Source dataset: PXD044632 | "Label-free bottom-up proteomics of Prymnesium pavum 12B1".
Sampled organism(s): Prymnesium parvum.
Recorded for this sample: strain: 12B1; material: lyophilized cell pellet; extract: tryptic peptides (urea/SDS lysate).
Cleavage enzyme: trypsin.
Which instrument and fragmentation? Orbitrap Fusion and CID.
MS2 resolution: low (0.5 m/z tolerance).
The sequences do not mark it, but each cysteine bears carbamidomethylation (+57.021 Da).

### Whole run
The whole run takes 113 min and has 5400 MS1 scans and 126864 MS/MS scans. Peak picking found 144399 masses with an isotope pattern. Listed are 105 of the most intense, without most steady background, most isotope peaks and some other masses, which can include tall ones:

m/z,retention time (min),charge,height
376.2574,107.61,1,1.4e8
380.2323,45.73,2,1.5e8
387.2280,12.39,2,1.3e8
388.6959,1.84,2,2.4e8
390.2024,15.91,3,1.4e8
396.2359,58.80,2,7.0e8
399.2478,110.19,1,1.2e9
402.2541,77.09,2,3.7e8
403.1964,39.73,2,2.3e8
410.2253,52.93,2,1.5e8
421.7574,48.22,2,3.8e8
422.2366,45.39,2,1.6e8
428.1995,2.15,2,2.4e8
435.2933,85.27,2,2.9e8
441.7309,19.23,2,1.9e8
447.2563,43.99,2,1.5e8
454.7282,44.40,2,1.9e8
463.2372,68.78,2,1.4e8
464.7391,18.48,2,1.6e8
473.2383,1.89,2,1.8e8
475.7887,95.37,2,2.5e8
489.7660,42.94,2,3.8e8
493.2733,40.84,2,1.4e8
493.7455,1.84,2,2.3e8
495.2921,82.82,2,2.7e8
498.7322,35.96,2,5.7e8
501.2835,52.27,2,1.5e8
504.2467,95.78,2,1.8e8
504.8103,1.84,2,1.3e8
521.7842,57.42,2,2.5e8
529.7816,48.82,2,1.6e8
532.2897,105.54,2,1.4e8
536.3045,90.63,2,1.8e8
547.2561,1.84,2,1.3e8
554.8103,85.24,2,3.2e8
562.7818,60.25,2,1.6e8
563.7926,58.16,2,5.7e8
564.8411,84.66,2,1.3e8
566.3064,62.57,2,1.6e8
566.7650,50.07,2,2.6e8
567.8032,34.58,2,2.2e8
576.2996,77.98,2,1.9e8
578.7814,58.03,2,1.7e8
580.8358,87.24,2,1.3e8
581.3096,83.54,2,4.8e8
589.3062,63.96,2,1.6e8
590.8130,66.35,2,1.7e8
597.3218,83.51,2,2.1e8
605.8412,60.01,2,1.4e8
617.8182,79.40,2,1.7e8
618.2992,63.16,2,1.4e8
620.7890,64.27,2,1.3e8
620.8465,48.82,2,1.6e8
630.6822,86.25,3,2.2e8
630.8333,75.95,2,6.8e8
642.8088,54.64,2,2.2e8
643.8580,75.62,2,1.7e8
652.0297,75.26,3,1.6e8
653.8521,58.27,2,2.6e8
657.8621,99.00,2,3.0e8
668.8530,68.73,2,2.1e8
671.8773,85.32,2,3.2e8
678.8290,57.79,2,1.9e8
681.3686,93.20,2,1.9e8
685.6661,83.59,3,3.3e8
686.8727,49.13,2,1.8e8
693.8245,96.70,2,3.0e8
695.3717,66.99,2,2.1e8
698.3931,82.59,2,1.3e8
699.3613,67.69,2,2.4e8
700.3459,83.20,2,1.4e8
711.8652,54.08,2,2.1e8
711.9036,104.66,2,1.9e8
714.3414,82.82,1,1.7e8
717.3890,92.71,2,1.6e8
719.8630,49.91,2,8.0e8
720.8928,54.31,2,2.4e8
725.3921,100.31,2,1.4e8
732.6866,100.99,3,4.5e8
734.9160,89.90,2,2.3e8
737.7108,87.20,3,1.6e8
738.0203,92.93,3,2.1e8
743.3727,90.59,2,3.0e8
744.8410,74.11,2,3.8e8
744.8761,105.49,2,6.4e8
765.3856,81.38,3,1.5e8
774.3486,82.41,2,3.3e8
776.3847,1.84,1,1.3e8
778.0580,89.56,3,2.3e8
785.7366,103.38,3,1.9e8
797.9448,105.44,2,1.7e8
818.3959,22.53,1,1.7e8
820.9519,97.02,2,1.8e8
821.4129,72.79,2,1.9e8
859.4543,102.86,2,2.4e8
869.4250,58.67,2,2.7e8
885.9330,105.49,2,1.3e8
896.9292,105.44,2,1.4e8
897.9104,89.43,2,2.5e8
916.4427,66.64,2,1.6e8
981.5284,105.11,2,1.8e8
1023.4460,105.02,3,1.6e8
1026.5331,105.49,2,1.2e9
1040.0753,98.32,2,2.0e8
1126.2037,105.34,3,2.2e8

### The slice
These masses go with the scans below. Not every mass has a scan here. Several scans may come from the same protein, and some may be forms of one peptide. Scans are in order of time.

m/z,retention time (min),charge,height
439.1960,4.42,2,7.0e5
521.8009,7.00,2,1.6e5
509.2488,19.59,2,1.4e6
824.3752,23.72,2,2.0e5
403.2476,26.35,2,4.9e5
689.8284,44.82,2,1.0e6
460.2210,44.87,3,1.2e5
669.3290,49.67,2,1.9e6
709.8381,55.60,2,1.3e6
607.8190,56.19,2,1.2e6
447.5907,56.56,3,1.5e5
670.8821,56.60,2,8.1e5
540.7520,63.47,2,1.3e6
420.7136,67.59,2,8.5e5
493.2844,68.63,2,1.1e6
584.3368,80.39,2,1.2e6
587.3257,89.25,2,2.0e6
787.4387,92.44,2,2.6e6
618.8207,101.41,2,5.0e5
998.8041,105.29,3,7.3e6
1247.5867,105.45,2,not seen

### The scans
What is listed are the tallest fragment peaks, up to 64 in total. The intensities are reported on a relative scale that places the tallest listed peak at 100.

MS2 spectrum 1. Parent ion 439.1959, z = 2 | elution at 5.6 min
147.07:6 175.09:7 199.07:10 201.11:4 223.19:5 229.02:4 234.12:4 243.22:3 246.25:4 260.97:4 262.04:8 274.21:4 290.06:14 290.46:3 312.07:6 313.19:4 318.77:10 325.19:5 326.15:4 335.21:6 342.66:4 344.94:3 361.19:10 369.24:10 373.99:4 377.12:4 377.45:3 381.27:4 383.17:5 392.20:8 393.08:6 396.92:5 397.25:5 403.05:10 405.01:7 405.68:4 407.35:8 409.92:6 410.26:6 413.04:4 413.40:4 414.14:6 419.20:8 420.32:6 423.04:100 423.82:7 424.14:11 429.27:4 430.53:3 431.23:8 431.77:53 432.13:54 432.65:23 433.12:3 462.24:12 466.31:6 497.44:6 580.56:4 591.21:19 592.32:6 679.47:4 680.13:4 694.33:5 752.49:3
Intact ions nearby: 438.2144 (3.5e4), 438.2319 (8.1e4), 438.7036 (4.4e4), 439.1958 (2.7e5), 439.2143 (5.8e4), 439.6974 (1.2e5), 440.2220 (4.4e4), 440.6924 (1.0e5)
What each peak is: none made
Peptide call: unidentified

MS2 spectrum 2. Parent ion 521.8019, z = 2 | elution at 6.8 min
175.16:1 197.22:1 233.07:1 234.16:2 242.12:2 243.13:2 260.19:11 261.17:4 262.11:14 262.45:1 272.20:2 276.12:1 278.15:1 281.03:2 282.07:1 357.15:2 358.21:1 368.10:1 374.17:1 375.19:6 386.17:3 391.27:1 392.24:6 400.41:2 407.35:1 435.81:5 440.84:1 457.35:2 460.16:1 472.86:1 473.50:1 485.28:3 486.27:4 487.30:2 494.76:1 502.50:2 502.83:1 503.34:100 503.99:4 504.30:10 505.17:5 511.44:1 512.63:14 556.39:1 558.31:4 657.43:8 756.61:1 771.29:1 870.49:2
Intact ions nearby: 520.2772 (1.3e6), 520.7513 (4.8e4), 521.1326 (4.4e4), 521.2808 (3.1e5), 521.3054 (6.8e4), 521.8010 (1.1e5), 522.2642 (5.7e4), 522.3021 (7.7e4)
What each peak is: b5 = 386.17; y9^2 = 435.81; b6 = 485.28; y10^2 = 486.27; y4 = 487.30; prec-H2O^2 = 512.63; y5 = 558.31; y6 = 657.43
Peptide call: ATGGVVASKPR
Certainty: 99%
Alternatives: none close

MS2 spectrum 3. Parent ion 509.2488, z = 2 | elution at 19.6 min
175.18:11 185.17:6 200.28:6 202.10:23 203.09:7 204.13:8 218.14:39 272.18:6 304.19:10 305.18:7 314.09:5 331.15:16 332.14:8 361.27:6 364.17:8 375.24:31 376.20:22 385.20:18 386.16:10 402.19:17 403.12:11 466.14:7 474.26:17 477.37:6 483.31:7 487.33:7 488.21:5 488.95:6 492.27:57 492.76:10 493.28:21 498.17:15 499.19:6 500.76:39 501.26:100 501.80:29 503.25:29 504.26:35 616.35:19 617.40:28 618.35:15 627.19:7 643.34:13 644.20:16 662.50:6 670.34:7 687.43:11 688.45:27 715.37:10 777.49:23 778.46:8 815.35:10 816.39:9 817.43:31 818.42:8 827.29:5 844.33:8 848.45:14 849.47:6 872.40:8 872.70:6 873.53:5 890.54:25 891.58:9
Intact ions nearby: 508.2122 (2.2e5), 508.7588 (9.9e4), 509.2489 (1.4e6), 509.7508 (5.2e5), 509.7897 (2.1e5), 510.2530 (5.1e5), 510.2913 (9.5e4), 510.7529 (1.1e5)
What each peak is: y1 = 175.18; b2-NH3 = 185.17; b2 = 202.10; y2 = 304.19; b3-NH3 = 314.09; b3 = 331.15; y3 = 375.24; b4-NH3 = 385.20; b4 = 402.19; a5 = 487.33; b5-NH3 = 498.17; b5-NH3+i = 499.19; y4 = 503.25; y5 = 616.35; b6 = 643.34; y6-NH3 = 670.34; y6 = 687.43; y7 = 816.39
Peptide call: SNEALQAER
Certainty: 99%
Alternatives: none close

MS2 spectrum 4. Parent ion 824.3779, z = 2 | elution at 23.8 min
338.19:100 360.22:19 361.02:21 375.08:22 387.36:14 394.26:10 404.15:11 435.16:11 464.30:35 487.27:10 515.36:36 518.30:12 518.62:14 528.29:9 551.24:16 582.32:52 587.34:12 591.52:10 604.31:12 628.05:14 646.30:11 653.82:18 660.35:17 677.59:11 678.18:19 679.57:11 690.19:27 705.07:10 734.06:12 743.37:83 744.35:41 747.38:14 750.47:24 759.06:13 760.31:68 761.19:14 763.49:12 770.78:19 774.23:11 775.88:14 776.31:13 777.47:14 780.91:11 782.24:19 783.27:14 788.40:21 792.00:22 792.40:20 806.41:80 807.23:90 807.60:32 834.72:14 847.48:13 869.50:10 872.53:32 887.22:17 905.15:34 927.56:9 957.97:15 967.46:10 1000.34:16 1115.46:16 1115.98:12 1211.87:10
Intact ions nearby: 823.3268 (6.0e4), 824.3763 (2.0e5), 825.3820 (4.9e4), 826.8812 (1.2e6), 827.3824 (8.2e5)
What each peak is: y4 = 360.22; b4 = 375.08; b6-H2O = 515.36; y6 = 518.30; y7 = 646.30; y8 = 743.37; y8+i = 744.35; b9 = 776.31; y9 = 872.53; b10 = 905.15; y11 = 1000.34; y12 = 1115.46
Peptide call: TTATSADGAEPQSAGAGR
Certainty: 99%
Alternatives: none close

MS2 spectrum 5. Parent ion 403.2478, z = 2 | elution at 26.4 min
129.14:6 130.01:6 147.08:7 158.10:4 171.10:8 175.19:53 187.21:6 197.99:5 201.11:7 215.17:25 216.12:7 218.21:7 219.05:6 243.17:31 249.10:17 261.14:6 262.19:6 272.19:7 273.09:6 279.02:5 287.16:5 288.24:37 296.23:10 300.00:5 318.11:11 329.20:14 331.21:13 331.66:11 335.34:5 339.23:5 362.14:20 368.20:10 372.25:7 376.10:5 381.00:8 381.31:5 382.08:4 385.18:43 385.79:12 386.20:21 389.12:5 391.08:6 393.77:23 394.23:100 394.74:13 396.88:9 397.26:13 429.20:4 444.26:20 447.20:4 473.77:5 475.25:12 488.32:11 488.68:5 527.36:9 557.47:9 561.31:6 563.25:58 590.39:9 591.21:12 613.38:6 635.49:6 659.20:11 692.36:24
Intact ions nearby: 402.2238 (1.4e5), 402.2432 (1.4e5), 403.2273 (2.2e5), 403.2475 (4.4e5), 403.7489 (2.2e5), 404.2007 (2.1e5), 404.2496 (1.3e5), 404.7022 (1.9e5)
What each peak is: y1-NH3 = 158.10; y1 = 175.19; a2 = 187.21; b2 = 215.17; y5^2 = 296.23; y3 = 331.21; b3 = 362.14; prec-H2O^2 = 394.23; y4 = 444.26; b4 = 475.25; y5 = 591.21; b6-H2O = 613.38
Peptide call: TLFIVGR
Certainty: 40%
Alternatives: TIFLVGR (40%)

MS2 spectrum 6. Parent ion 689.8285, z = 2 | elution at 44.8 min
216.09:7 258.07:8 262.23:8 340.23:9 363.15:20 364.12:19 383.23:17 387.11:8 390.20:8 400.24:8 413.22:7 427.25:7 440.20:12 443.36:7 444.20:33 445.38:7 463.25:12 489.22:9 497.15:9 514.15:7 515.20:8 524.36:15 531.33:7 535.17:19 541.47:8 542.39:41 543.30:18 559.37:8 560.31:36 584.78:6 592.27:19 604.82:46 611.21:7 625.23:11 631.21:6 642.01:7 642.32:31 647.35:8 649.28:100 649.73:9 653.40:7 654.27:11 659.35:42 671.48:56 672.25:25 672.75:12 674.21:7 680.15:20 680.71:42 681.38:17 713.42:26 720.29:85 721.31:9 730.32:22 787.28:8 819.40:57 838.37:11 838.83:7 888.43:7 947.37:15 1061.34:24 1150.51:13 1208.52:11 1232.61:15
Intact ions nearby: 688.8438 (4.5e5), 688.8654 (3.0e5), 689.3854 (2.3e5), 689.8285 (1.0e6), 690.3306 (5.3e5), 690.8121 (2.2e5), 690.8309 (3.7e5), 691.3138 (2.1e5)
What each peak is: y2-H2O = 216.09; y3 = 363.15; y11^2 = 531.33; y5 = 535.17; b5-H2O = 542.39; b5 = 560.31; y6 = 592.27; y12^2 = 604.82; y7-H2O = 631.21; b6-NH3 = 642.32; y7 = 649.28; y13^2 = 654.27; b6 = 659.35; prec-H2O^2 = 680.71; b7-NH3 = 713.42; y8 = 720.29; y8+i = 721.31; b7 = 730.32; b8 = 787.28; y9 = 819.40; y10 = 947.37; y11 = 1061.34; y12 = 1208.52; b13 = 1232.61
Peptide call: AVFNQVAGGGDESK
Certainty: 99%
Alternatives: none close

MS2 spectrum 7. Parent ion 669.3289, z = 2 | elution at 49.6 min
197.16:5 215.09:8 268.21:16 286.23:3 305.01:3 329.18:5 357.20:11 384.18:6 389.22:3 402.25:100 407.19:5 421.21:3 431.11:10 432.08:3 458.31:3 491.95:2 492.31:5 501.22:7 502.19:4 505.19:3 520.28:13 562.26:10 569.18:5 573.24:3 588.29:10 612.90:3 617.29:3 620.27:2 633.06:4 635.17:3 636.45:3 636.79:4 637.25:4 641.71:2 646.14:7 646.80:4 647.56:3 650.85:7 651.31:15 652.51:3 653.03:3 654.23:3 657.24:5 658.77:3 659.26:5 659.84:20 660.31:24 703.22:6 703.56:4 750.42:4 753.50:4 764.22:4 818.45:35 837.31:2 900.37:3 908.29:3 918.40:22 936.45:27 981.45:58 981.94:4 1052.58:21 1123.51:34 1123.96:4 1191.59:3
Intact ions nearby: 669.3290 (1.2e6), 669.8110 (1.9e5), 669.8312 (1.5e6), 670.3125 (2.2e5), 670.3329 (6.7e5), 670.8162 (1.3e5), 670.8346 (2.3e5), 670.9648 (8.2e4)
What each peak is: b2-H2O = 197.16; b2 = 215.09; b3-H2O = 268.21; b3 = 286.23; a4 = 329.18; b4 = 357.20; y4-H2O = 384.18; y4 = 402.25; a5 = 492.31; y5 = 501.22; b5 = 520.28; y11^2 = 562.26; y6 = 588.29; y12^2 = 612.90; b6-H2O = 617.29; b6 = 635.17; prec-H2O^2 = 660.31; b7 = 750.42; y8 = 818.45; b8 = 837.31; b9-H2O = 918.40; b9 = 936.45; y9 = 981.45; y10 = 1052.58; y11 = 1123.51; b12 = 1191.59
Peptide call: ITAAYDDSVPSAK
Certainty: 99%
Alternatives: none close

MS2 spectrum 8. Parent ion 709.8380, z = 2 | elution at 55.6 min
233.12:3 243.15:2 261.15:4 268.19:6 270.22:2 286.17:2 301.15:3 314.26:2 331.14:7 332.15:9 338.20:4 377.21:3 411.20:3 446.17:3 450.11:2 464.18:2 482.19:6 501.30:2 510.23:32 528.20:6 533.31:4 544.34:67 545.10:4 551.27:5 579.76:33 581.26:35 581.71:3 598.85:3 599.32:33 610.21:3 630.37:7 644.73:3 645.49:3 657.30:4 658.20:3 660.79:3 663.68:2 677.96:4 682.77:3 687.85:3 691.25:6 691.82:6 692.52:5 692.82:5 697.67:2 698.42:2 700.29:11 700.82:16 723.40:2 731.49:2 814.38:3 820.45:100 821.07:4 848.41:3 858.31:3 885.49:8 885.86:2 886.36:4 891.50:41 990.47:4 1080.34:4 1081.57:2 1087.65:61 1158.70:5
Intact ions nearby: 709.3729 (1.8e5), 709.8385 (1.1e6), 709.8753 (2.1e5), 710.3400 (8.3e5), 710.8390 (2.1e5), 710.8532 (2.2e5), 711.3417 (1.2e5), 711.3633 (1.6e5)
What each peak is: a2 = 233.12; b2-H2O = 243.15; b2 = 261.15; b3 = 332.15; y3 = 377.21; b4-H2O = 411.20; y4 = 464.18; b5-H2O = 510.23; b5 = 528.20; y5-H2O = 533.31; y11^2 = 544.34; y5 = 551.27; y12^2 = 579.76; b6-H2O = 581.26; b6 = 599.32; prec-H2O^2 = 700.82; y7 = 723.40; y8 = 820.45; y9 = 891.50; y10 = 990.47; y11 = 1087.65; y12 = 1158.70
Peptide call: EMAPVAPTASSAMR
Certainty: 99%
Alternatives: none close

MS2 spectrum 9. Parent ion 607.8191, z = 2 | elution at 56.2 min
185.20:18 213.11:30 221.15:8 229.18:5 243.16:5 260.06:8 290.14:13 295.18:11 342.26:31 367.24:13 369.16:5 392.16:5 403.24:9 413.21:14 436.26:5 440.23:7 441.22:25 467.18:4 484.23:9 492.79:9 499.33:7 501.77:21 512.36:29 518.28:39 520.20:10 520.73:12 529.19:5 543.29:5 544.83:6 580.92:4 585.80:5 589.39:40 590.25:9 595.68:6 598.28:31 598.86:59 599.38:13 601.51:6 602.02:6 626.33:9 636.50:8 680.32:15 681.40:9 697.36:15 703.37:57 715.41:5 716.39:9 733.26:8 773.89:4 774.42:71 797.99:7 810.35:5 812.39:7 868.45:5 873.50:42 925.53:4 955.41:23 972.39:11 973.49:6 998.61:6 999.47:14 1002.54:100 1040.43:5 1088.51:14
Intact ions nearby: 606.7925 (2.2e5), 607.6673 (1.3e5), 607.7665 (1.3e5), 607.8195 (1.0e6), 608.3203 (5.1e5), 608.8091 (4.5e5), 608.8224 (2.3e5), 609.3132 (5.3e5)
What each peak is: a2 = 185.20; b2 = 213.11; y2 = 290.14; y5^2 = 295.18; b3 = 342.26; y3 = 403.24; a4 = 413.21; b4 = 441.22; y9-H2O^2 = 492.79; y9^2 = 501.77; b5 = 512.36; y4 = 518.28; y5 = 589.39; y5+i = 590.25; prec-H2O^2 = 598.86; b6 = 626.33; b7-NH3 = 680.32; b7 = 697.36; y6 = 703.37; y7 = 774.42; b8 = 812.39; y8 = 873.50; b9 = 925.53; y9 = 1002.54; b10 = 1040.43
Peptide call: LVEVANADIDR
Certainty: 99%
Alternatives: none close

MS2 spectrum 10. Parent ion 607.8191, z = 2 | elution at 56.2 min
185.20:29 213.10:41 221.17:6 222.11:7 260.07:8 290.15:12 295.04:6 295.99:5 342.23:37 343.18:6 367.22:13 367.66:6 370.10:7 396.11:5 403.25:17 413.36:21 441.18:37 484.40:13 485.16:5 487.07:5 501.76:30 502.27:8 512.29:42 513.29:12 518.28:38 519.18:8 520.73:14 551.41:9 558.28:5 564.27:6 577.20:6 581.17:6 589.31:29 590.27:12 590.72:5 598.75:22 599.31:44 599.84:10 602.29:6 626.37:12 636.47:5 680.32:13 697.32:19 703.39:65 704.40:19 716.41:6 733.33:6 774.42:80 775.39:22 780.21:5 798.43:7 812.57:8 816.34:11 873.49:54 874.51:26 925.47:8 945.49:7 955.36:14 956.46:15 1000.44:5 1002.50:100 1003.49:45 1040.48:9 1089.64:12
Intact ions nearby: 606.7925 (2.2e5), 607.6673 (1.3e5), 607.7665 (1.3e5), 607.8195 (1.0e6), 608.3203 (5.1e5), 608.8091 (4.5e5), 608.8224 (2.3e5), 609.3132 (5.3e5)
The same precursor as scan 9 and at about the same time. The peaks in common include scan 9's y3, y4, y5, y6, y7, y8, y9 and y9^2.
What each peak is: a2 = 185.20; b2 = 213.10; y2 = 290.15; b3 = 342.23; y3 = 403.25; a4 = 413.36; b4 = 441.18; y9^2 = 501.76; b5 = 512.29; b5+i = 513.29; y4 = 518.28; y4+i = 519.18; y10^2 = 551.41; y5 = 589.31; y5+i = 590.27; prec-H2O^2 = 599.31; b6 = 626.37; b7-NH3 = 680.32; b7 = 697.32; y6 = 703.39; y6+i = 704.40; y7 = 774.42; y7+i = 775.39; b8 = 812.57; y8 = 873.49; y8+i = 874.51; b9 = 925.47; y9 = 1002.50; y9+i = 1003.49; b10 = 1040.48
Peptide call: LVEVANADIDR
Certainty: 99%
Alternatives: none close

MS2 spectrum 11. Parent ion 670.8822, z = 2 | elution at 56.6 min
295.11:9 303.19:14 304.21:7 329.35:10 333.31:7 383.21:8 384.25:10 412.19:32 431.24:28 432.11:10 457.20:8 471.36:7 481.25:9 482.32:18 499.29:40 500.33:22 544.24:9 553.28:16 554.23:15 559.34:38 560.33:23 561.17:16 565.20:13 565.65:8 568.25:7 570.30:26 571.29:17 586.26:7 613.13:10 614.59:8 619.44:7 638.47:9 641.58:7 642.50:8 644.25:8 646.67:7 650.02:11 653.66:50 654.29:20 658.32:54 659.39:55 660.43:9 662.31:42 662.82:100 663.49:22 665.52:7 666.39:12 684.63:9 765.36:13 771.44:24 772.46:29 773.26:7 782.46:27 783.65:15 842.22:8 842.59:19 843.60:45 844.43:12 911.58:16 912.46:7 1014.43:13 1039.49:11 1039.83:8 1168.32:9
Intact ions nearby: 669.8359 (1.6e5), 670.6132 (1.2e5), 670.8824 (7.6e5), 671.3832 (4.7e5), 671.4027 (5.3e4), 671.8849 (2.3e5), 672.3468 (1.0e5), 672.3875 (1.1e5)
What each peak is: y2 = 303.19; y3 = 431.24; y3+i = 432.11; y8^2 = 457.20; a5 = 471.36; b5-H2O = 481.25; b5-NH3 = 482.32; b5 = 499.29; b6-NH3 = 553.28; y4 = 559.34; b6 = 570.30; y5 = 658.32; prec-H2O^2 = 662.31; prec-NH3^2 = 662.82; b7-H2O = 665.52; b7-NH3 = 666.39; b8-NH3 = 765.36; y6 = 771.44; b8 = 782.46; b8+i = 783.65; y7 = 842.59; y9 = 1014.43
Peptide call: VLNTAAIVQQQR
Certainty: 99%
Alternatives: none close

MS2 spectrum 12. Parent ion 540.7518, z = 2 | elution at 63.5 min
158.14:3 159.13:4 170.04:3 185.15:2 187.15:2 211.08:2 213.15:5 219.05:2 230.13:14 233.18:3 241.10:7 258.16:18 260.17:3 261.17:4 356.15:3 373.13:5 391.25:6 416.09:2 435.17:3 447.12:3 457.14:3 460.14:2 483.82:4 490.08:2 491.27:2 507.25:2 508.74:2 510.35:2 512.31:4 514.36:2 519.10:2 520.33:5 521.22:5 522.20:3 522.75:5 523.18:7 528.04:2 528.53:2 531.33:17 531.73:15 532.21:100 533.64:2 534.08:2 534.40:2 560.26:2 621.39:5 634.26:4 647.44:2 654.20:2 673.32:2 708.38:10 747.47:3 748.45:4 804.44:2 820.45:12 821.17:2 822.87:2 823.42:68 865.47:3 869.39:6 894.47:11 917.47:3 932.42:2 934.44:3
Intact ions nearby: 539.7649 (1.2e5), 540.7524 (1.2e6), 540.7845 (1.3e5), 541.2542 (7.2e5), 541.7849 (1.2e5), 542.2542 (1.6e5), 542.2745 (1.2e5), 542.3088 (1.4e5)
What each peak is: a2 = 230.13; b2 = 258.16; y2 = 260.17; b3 = 373.13; y3 = 391.25; y4 = 520.33; prec-H2O^2 = 532.21; y5 = 621.39; y6 = 708.38; y7 = 823.42; y8 = 894.47; b8 = 934.44
Peptide call: WADSTEMLK
Certainty: 99%
Alternatives: none close

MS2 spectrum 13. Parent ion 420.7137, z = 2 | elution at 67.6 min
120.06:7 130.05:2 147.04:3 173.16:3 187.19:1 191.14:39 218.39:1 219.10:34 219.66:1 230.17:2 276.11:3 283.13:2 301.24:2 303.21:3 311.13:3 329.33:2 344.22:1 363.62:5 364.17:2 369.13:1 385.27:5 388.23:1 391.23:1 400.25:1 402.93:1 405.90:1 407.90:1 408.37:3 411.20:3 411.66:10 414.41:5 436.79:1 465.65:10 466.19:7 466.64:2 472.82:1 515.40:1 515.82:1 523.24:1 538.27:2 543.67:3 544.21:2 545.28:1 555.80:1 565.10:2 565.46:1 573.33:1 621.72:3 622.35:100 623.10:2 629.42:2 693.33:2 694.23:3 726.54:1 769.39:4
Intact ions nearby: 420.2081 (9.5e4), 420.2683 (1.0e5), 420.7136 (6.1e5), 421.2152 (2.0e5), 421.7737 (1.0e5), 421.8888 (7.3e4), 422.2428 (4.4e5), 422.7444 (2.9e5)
What each peak is: imm F = 120.06; y1 = 147.04; a2 = 191.14; b2 = 219.10; b3 = 276.11; y3 = 303.21; y7^2 = 385.27; prec-H2O^2 = 411.66; b5 = 538.27; y6 = 622.35; b7 = 694.23; y7 = 769.39
Peptide call: AFGFDGVK
Certainty: 75%
Alternatives: none close

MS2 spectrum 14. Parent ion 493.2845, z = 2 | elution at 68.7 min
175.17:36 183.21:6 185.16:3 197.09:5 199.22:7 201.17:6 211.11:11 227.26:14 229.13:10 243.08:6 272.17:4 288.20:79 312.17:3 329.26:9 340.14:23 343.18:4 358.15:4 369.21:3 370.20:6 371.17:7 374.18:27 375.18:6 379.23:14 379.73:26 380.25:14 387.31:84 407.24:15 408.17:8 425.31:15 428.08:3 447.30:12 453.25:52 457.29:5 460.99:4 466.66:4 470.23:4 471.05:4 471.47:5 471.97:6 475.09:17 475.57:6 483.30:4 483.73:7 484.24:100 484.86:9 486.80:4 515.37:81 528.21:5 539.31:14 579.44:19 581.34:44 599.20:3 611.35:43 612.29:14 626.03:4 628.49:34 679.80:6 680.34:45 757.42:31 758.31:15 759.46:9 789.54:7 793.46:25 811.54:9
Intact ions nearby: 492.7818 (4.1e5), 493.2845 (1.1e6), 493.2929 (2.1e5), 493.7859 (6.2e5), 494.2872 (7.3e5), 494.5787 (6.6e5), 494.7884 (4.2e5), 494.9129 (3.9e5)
What each peak is: y1 = 175.17; a2 = 201.17; b2-H2O = 211.11; b2 = 229.13; y2 = 288.20; b3-H2O = 340.14; b3 = 358.15; y3-H2O = 369.21; y6^2 = 379.73; y3 = 387.31; b4-H2O = 453.25; prec-H2O^2 = 484.24; y4 = 515.37; b5-H2O = 581.34; y5 = 628.49; y6 = 757.42; y6+i = 758.31; b7-H2O = 793.46; b7 = 811.54
Peptide call: EVELQVLR
Certainty: 90%
Alternatives: none close

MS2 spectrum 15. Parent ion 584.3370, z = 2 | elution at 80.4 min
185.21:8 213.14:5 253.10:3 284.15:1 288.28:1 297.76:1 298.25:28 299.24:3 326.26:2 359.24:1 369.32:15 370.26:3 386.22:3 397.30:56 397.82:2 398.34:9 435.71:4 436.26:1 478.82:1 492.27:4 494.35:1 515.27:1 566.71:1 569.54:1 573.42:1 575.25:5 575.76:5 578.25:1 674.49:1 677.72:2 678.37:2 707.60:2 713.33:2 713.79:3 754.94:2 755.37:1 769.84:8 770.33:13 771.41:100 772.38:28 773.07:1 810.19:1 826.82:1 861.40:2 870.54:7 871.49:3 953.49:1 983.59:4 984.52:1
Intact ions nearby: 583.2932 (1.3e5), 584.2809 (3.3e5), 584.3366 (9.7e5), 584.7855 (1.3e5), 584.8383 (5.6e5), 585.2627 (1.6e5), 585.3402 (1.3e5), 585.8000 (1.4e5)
What each peak is: b2 = 185.21; y2 = 288.28; b3 = 298.25; a4 = 369.32; y7^2 = 386.22; b4 = 397.30; y8^2 = 435.71; y9^2 = 492.27; y7 = 771.41; y7+i = 772.38; y8 = 870.54; y8+i = 871.49; y9 = 983.59; y9+i = 984.52
Peptide call: ALLVPGEAELR
Certainty: 99%
Alternatives: none close

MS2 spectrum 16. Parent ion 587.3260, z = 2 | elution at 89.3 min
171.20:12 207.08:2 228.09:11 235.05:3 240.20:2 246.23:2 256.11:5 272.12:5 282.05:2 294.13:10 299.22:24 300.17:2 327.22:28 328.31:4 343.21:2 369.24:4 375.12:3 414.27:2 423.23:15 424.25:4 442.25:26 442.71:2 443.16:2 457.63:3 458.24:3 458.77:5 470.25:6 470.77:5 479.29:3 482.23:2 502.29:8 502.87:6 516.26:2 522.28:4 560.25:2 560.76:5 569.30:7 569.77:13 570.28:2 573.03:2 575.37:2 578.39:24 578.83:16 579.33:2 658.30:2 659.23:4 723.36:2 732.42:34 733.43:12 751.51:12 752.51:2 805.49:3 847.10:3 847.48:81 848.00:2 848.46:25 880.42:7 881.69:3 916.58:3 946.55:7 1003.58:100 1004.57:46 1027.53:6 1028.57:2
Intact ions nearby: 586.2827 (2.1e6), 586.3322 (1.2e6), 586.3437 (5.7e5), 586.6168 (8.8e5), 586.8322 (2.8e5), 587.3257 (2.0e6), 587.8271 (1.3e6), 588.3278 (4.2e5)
What each peak is: b2 = 171.20; b3 = 228.09; y2 = 294.13; a4 = 299.22; b4 = 327.22; a5 = 414.27; y3 = 423.23; b5 = 442.25; y9^2 = 502.29; y4 = 522.28; prec-H2O^2 = 578.39; y6 = 732.42; b8 = 751.51; b8+i = 752.51; y7 = 847.48; b9 = 880.42; y8 = 946.55; y9 = 1003.58; y9+i = 1004.57; b10 = 1027.53; b10+i = 1028.57
Peptide call: AVGVDPLVEFK
Certainty: 99%
Alternatives: none close

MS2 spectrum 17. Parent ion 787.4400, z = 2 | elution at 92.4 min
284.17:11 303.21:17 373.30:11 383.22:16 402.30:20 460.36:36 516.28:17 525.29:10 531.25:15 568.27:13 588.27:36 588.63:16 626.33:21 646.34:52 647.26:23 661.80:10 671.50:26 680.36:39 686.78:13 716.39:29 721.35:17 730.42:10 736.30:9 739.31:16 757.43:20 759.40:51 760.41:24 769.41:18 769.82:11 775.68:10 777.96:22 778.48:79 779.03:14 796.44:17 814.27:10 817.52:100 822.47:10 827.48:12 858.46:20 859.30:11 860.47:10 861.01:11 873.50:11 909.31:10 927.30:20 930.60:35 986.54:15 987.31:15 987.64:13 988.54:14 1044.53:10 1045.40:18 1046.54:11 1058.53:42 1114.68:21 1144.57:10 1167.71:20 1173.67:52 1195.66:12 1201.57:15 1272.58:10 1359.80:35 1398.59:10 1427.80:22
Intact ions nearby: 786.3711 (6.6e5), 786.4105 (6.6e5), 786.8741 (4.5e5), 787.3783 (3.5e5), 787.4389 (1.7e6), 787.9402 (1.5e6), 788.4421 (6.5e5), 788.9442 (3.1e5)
What each peak is: b3-H2O = 284.17; y3 = 373.30; b4-H2O = 383.22; y4 = 460.36; b5 = 516.28; y5 = 588.27; b6-H2O = 626.33; y12^2 = 680.36; y6 = 716.39; b7 = 757.43; prec-H2O^2 = 778.48; y7 = 817.52; b8 = 858.46; b8+i = 859.30; y8 = 930.60; b9 = 986.54; y9 = 1058.53; b10 = 1114.68; y10 = 1173.67; b11 = 1201.57; y12 = 1359.80; b13 = 1427.80
Peptide call: TLSVDQLTQQSLLK
Certainty: 99%
Alternatives: none close

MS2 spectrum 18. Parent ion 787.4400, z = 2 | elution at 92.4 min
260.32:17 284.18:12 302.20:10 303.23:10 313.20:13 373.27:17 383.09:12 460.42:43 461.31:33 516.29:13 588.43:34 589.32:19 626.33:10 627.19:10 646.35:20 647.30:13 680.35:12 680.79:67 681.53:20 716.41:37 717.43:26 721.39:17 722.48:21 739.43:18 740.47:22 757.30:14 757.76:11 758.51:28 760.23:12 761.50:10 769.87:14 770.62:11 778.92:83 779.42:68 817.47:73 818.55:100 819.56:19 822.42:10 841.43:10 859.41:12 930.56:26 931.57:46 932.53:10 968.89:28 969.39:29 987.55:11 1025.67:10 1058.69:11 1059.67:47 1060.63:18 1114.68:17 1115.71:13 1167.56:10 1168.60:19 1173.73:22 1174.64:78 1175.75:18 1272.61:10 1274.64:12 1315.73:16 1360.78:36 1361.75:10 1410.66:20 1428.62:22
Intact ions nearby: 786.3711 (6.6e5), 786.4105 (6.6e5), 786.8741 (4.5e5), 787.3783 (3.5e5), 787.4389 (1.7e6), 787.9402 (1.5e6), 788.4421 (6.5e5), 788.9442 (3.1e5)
The same precursor as scan 17 and at about the same time. The peaks in common include scan 17's y4, y5, y6, y7, y8, y9, y10 and y12^2.
What each peak is: y2 = 260.32; b3-H2O = 284.18; b3 = 302.20; y3 = 373.27; y4 = 460.42; b5 = 516.29; y5 = 588.43; b6-H2O = 626.33; y12^2 = 680.79; y6 = 716.41; b7-H2O = 739.43; b7-NH3 = 740.47; b7 = 757.30; prec-H2O^2 = 778.92; prec-NH3^2 = 779.42; y7 = 817.47; b8-NH3 = 841.43; y8 = 930.56; y9 = 1058.69; b10 = 1114.68; b10+i = 1115.71; y10 = 1173.73; y11 = 1272.61
Peptide call: TLSVDQLTQQSLLK
Certainty: 99%
Alternatives: none close

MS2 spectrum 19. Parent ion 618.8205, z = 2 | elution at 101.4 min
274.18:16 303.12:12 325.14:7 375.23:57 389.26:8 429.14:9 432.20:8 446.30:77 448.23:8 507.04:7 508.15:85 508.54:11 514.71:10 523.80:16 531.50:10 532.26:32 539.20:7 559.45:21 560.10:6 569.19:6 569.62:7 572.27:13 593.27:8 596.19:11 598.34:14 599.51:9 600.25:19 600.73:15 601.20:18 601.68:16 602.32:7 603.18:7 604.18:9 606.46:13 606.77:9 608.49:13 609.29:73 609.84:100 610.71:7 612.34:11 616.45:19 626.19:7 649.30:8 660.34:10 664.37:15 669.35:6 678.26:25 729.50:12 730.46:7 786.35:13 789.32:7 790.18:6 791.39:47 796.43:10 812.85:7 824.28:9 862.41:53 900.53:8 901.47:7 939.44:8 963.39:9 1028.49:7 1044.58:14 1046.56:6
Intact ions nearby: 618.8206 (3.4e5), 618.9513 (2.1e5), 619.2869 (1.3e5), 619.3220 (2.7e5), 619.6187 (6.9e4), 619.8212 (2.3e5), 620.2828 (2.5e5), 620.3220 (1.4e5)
What each peak is: y2 = 274.18; y3 = 375.23; y4 = 446.30; b4 = 508.15; y10^2 = 532.26; y5 = 559.45; a5 = 593.27; y6-H2O = 598.34; b5-H2O = 603.18; b5-NH3 = 604.18; prec-H2O^2 = 609.84; y6 = 616.45; b6-H2O = 660.34; b6 = 678.26; y7 = 729.50; y7+i = 730.46; y8 = 786.35; b7 = 791.39; b8 = 862.41; y9 = 900.53; b9 = 963.39; b10-H2O = 1044.58; y10-NH3 = 1046.56
Peptide call: (ac)-MYNGIGLATVR
Certainty: 99%
Alternatives: none close

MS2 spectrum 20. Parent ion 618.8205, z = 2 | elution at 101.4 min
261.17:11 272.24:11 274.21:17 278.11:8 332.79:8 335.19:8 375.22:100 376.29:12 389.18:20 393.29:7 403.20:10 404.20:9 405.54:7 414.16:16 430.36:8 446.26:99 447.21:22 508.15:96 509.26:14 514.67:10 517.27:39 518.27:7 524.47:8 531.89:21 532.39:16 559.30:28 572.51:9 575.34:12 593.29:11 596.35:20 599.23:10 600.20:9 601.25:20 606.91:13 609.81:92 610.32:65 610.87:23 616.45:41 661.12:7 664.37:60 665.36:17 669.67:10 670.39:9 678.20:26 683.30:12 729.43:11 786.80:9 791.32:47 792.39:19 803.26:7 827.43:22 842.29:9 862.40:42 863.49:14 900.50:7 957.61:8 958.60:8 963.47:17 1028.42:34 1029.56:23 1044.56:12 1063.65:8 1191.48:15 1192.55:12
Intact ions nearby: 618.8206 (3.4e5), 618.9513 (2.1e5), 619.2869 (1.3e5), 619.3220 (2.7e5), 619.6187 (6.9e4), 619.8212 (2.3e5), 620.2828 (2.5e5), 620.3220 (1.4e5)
The same precursor as scan 19 and at about the same time. Shared peaks include scan 19's y2, y3, y4, y5, y6, y7, y9 and y10^2.
What each peak is: y2 = 274.21; y3 = 375.22; y3+i = 376.29; y4 = 446.26; y4+i = 447.21; b4 = 508.15; b4+i = 509.26; y10^2 = 532.39; y5 = 559.30; a5 = 593.29; prec-H2O^2 = 609.81; y6 = 616.45; b6-NH3 = 661.12; b6 = 678.20; y7 = 729.43; b7 = 791.32; b7+i = 792.39; b8 = 862.40; b8+i = 863.49; y9 = 900.50; b9 = 963.47; b10-H2O = 1044.56; y10 = 1063.65
Peptide call: (ac)-MYNGIGLATVR
Certainty: 99%
Alternatives: none close

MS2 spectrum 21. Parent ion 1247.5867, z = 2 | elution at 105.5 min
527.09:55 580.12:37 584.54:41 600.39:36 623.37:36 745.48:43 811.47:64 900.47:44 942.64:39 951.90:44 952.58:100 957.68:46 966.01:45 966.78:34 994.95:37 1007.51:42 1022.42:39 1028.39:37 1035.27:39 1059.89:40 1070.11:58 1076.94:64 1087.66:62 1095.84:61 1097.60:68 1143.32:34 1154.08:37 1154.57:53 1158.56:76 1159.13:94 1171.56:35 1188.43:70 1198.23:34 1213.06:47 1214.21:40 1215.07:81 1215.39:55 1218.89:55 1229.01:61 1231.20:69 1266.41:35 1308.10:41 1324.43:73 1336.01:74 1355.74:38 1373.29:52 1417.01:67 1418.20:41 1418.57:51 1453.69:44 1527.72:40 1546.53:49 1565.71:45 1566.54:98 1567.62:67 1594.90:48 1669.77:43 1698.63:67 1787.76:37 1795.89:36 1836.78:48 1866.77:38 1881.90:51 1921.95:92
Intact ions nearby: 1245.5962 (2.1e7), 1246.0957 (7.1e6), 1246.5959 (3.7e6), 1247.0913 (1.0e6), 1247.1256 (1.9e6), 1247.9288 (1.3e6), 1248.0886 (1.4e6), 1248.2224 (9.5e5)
What each peak is: none made
Peptide call: unknown

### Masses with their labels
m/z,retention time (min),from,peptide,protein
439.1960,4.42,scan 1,not assigned,-
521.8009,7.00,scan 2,ATGGVVASKPR,enoyl-[acyl-carrier-protein] reductase (A0AB34J974)
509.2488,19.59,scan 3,SNEALQAER,RCC1-like domain-containing protein (A0AB34IDR3)
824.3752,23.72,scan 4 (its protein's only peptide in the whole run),TTATSADGAEPQSAGAGR,Uncharacterized protein (A0AB34K2G2) (rests on one peptide)
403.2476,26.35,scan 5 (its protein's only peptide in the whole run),TLFIVGR (only a guess),"PI-PLC Y-box domain-containing protein (A0AB34JN45), if the peptide is right (rests on one peptide)"
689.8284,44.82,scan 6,AVFNQVAGGGDESK,cGMP-dependent protein kinase (A0AB34JJR3)
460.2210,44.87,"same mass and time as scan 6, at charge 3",AVFNQVAGGGDESK,cGMP-dependent protein kinase (A0AB34JJR3)
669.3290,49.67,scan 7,ITAAYDDSVPSAK,enoyl-[acyl-carrier-protein] reductase (A0AB34J974)
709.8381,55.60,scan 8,EMAPVAPTASSAMR,enoyl-[acyl-carrier-protein] reductase (A0AB34J974)
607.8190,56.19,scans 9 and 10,LVEVANADIDR,RCC1-like domain-containing protein (A0AB34IDR3)
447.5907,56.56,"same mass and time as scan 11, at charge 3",VLNTAAIVQQQR,cGMP-dependent protein kinase (A0AB34JJR3)
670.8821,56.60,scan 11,VLNTAAIVQQQR,cGMP-dependent protein kinase (A0AB34JJR3)
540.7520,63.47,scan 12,WADSTEMLK,enoyl-[acyl-carrier-protein] reductase (A0AB34J974)
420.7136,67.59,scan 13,AFGFDGVK (uncertain),"Alpha-galactosidase (A0AB34JRG3), if the peptide is right"
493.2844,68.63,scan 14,EVELQVLR,CWF21 domain-containing protein (A0AB34JK63)
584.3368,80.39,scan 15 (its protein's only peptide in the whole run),ALLVPGEAELR,Uncharacterized protein (A0AB34K571) (rests on one peptide)
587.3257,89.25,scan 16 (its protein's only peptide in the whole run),AVGVDPLVEFK,Uncharacterized protein (A0AB34ILE2) (rests on one peptide)
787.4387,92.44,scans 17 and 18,TLSVDQLTQQSLLK,enoyl-[acyl-carrier-protein] reductase (A0AB34J974)
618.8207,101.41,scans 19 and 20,(ac)-MYNGIGLATVR,CWF21 domain-containing protein (A0AB34JK63)
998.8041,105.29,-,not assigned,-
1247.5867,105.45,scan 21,not assigned,-

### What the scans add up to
- Scans 2, 7, 8, 12, 17 and 18: 5 peptides of enoyl-[acyl-carrier-protein] reductase (AB1Y20_004257, A0AB34J974). These scans cover residues 488-501, 543-580 and 585-593 of its 654 residues.
- Scans 3, 9 and 10: 2 peptides of RCC1-like domain-containing protein (AB1Y20_016572, A0AB34IDR3). These scans cover residues 299-307 and 781-791 of its 870 residues.
- Scans 6 and 11: 2 peptides of cGMP-dependent protein kinase (AB1Y20_022559, A0AB34JJR3). These scans cover residues 617-630 and 650-661 of its 1081 residues.
- Scans 14, 19 and 20: 2 peptides of CWF21 domain-containing protein (AB1Y20_021034, A0AB34JK63). These scans cover residues 1-11 and 63-70 of its 213 residues.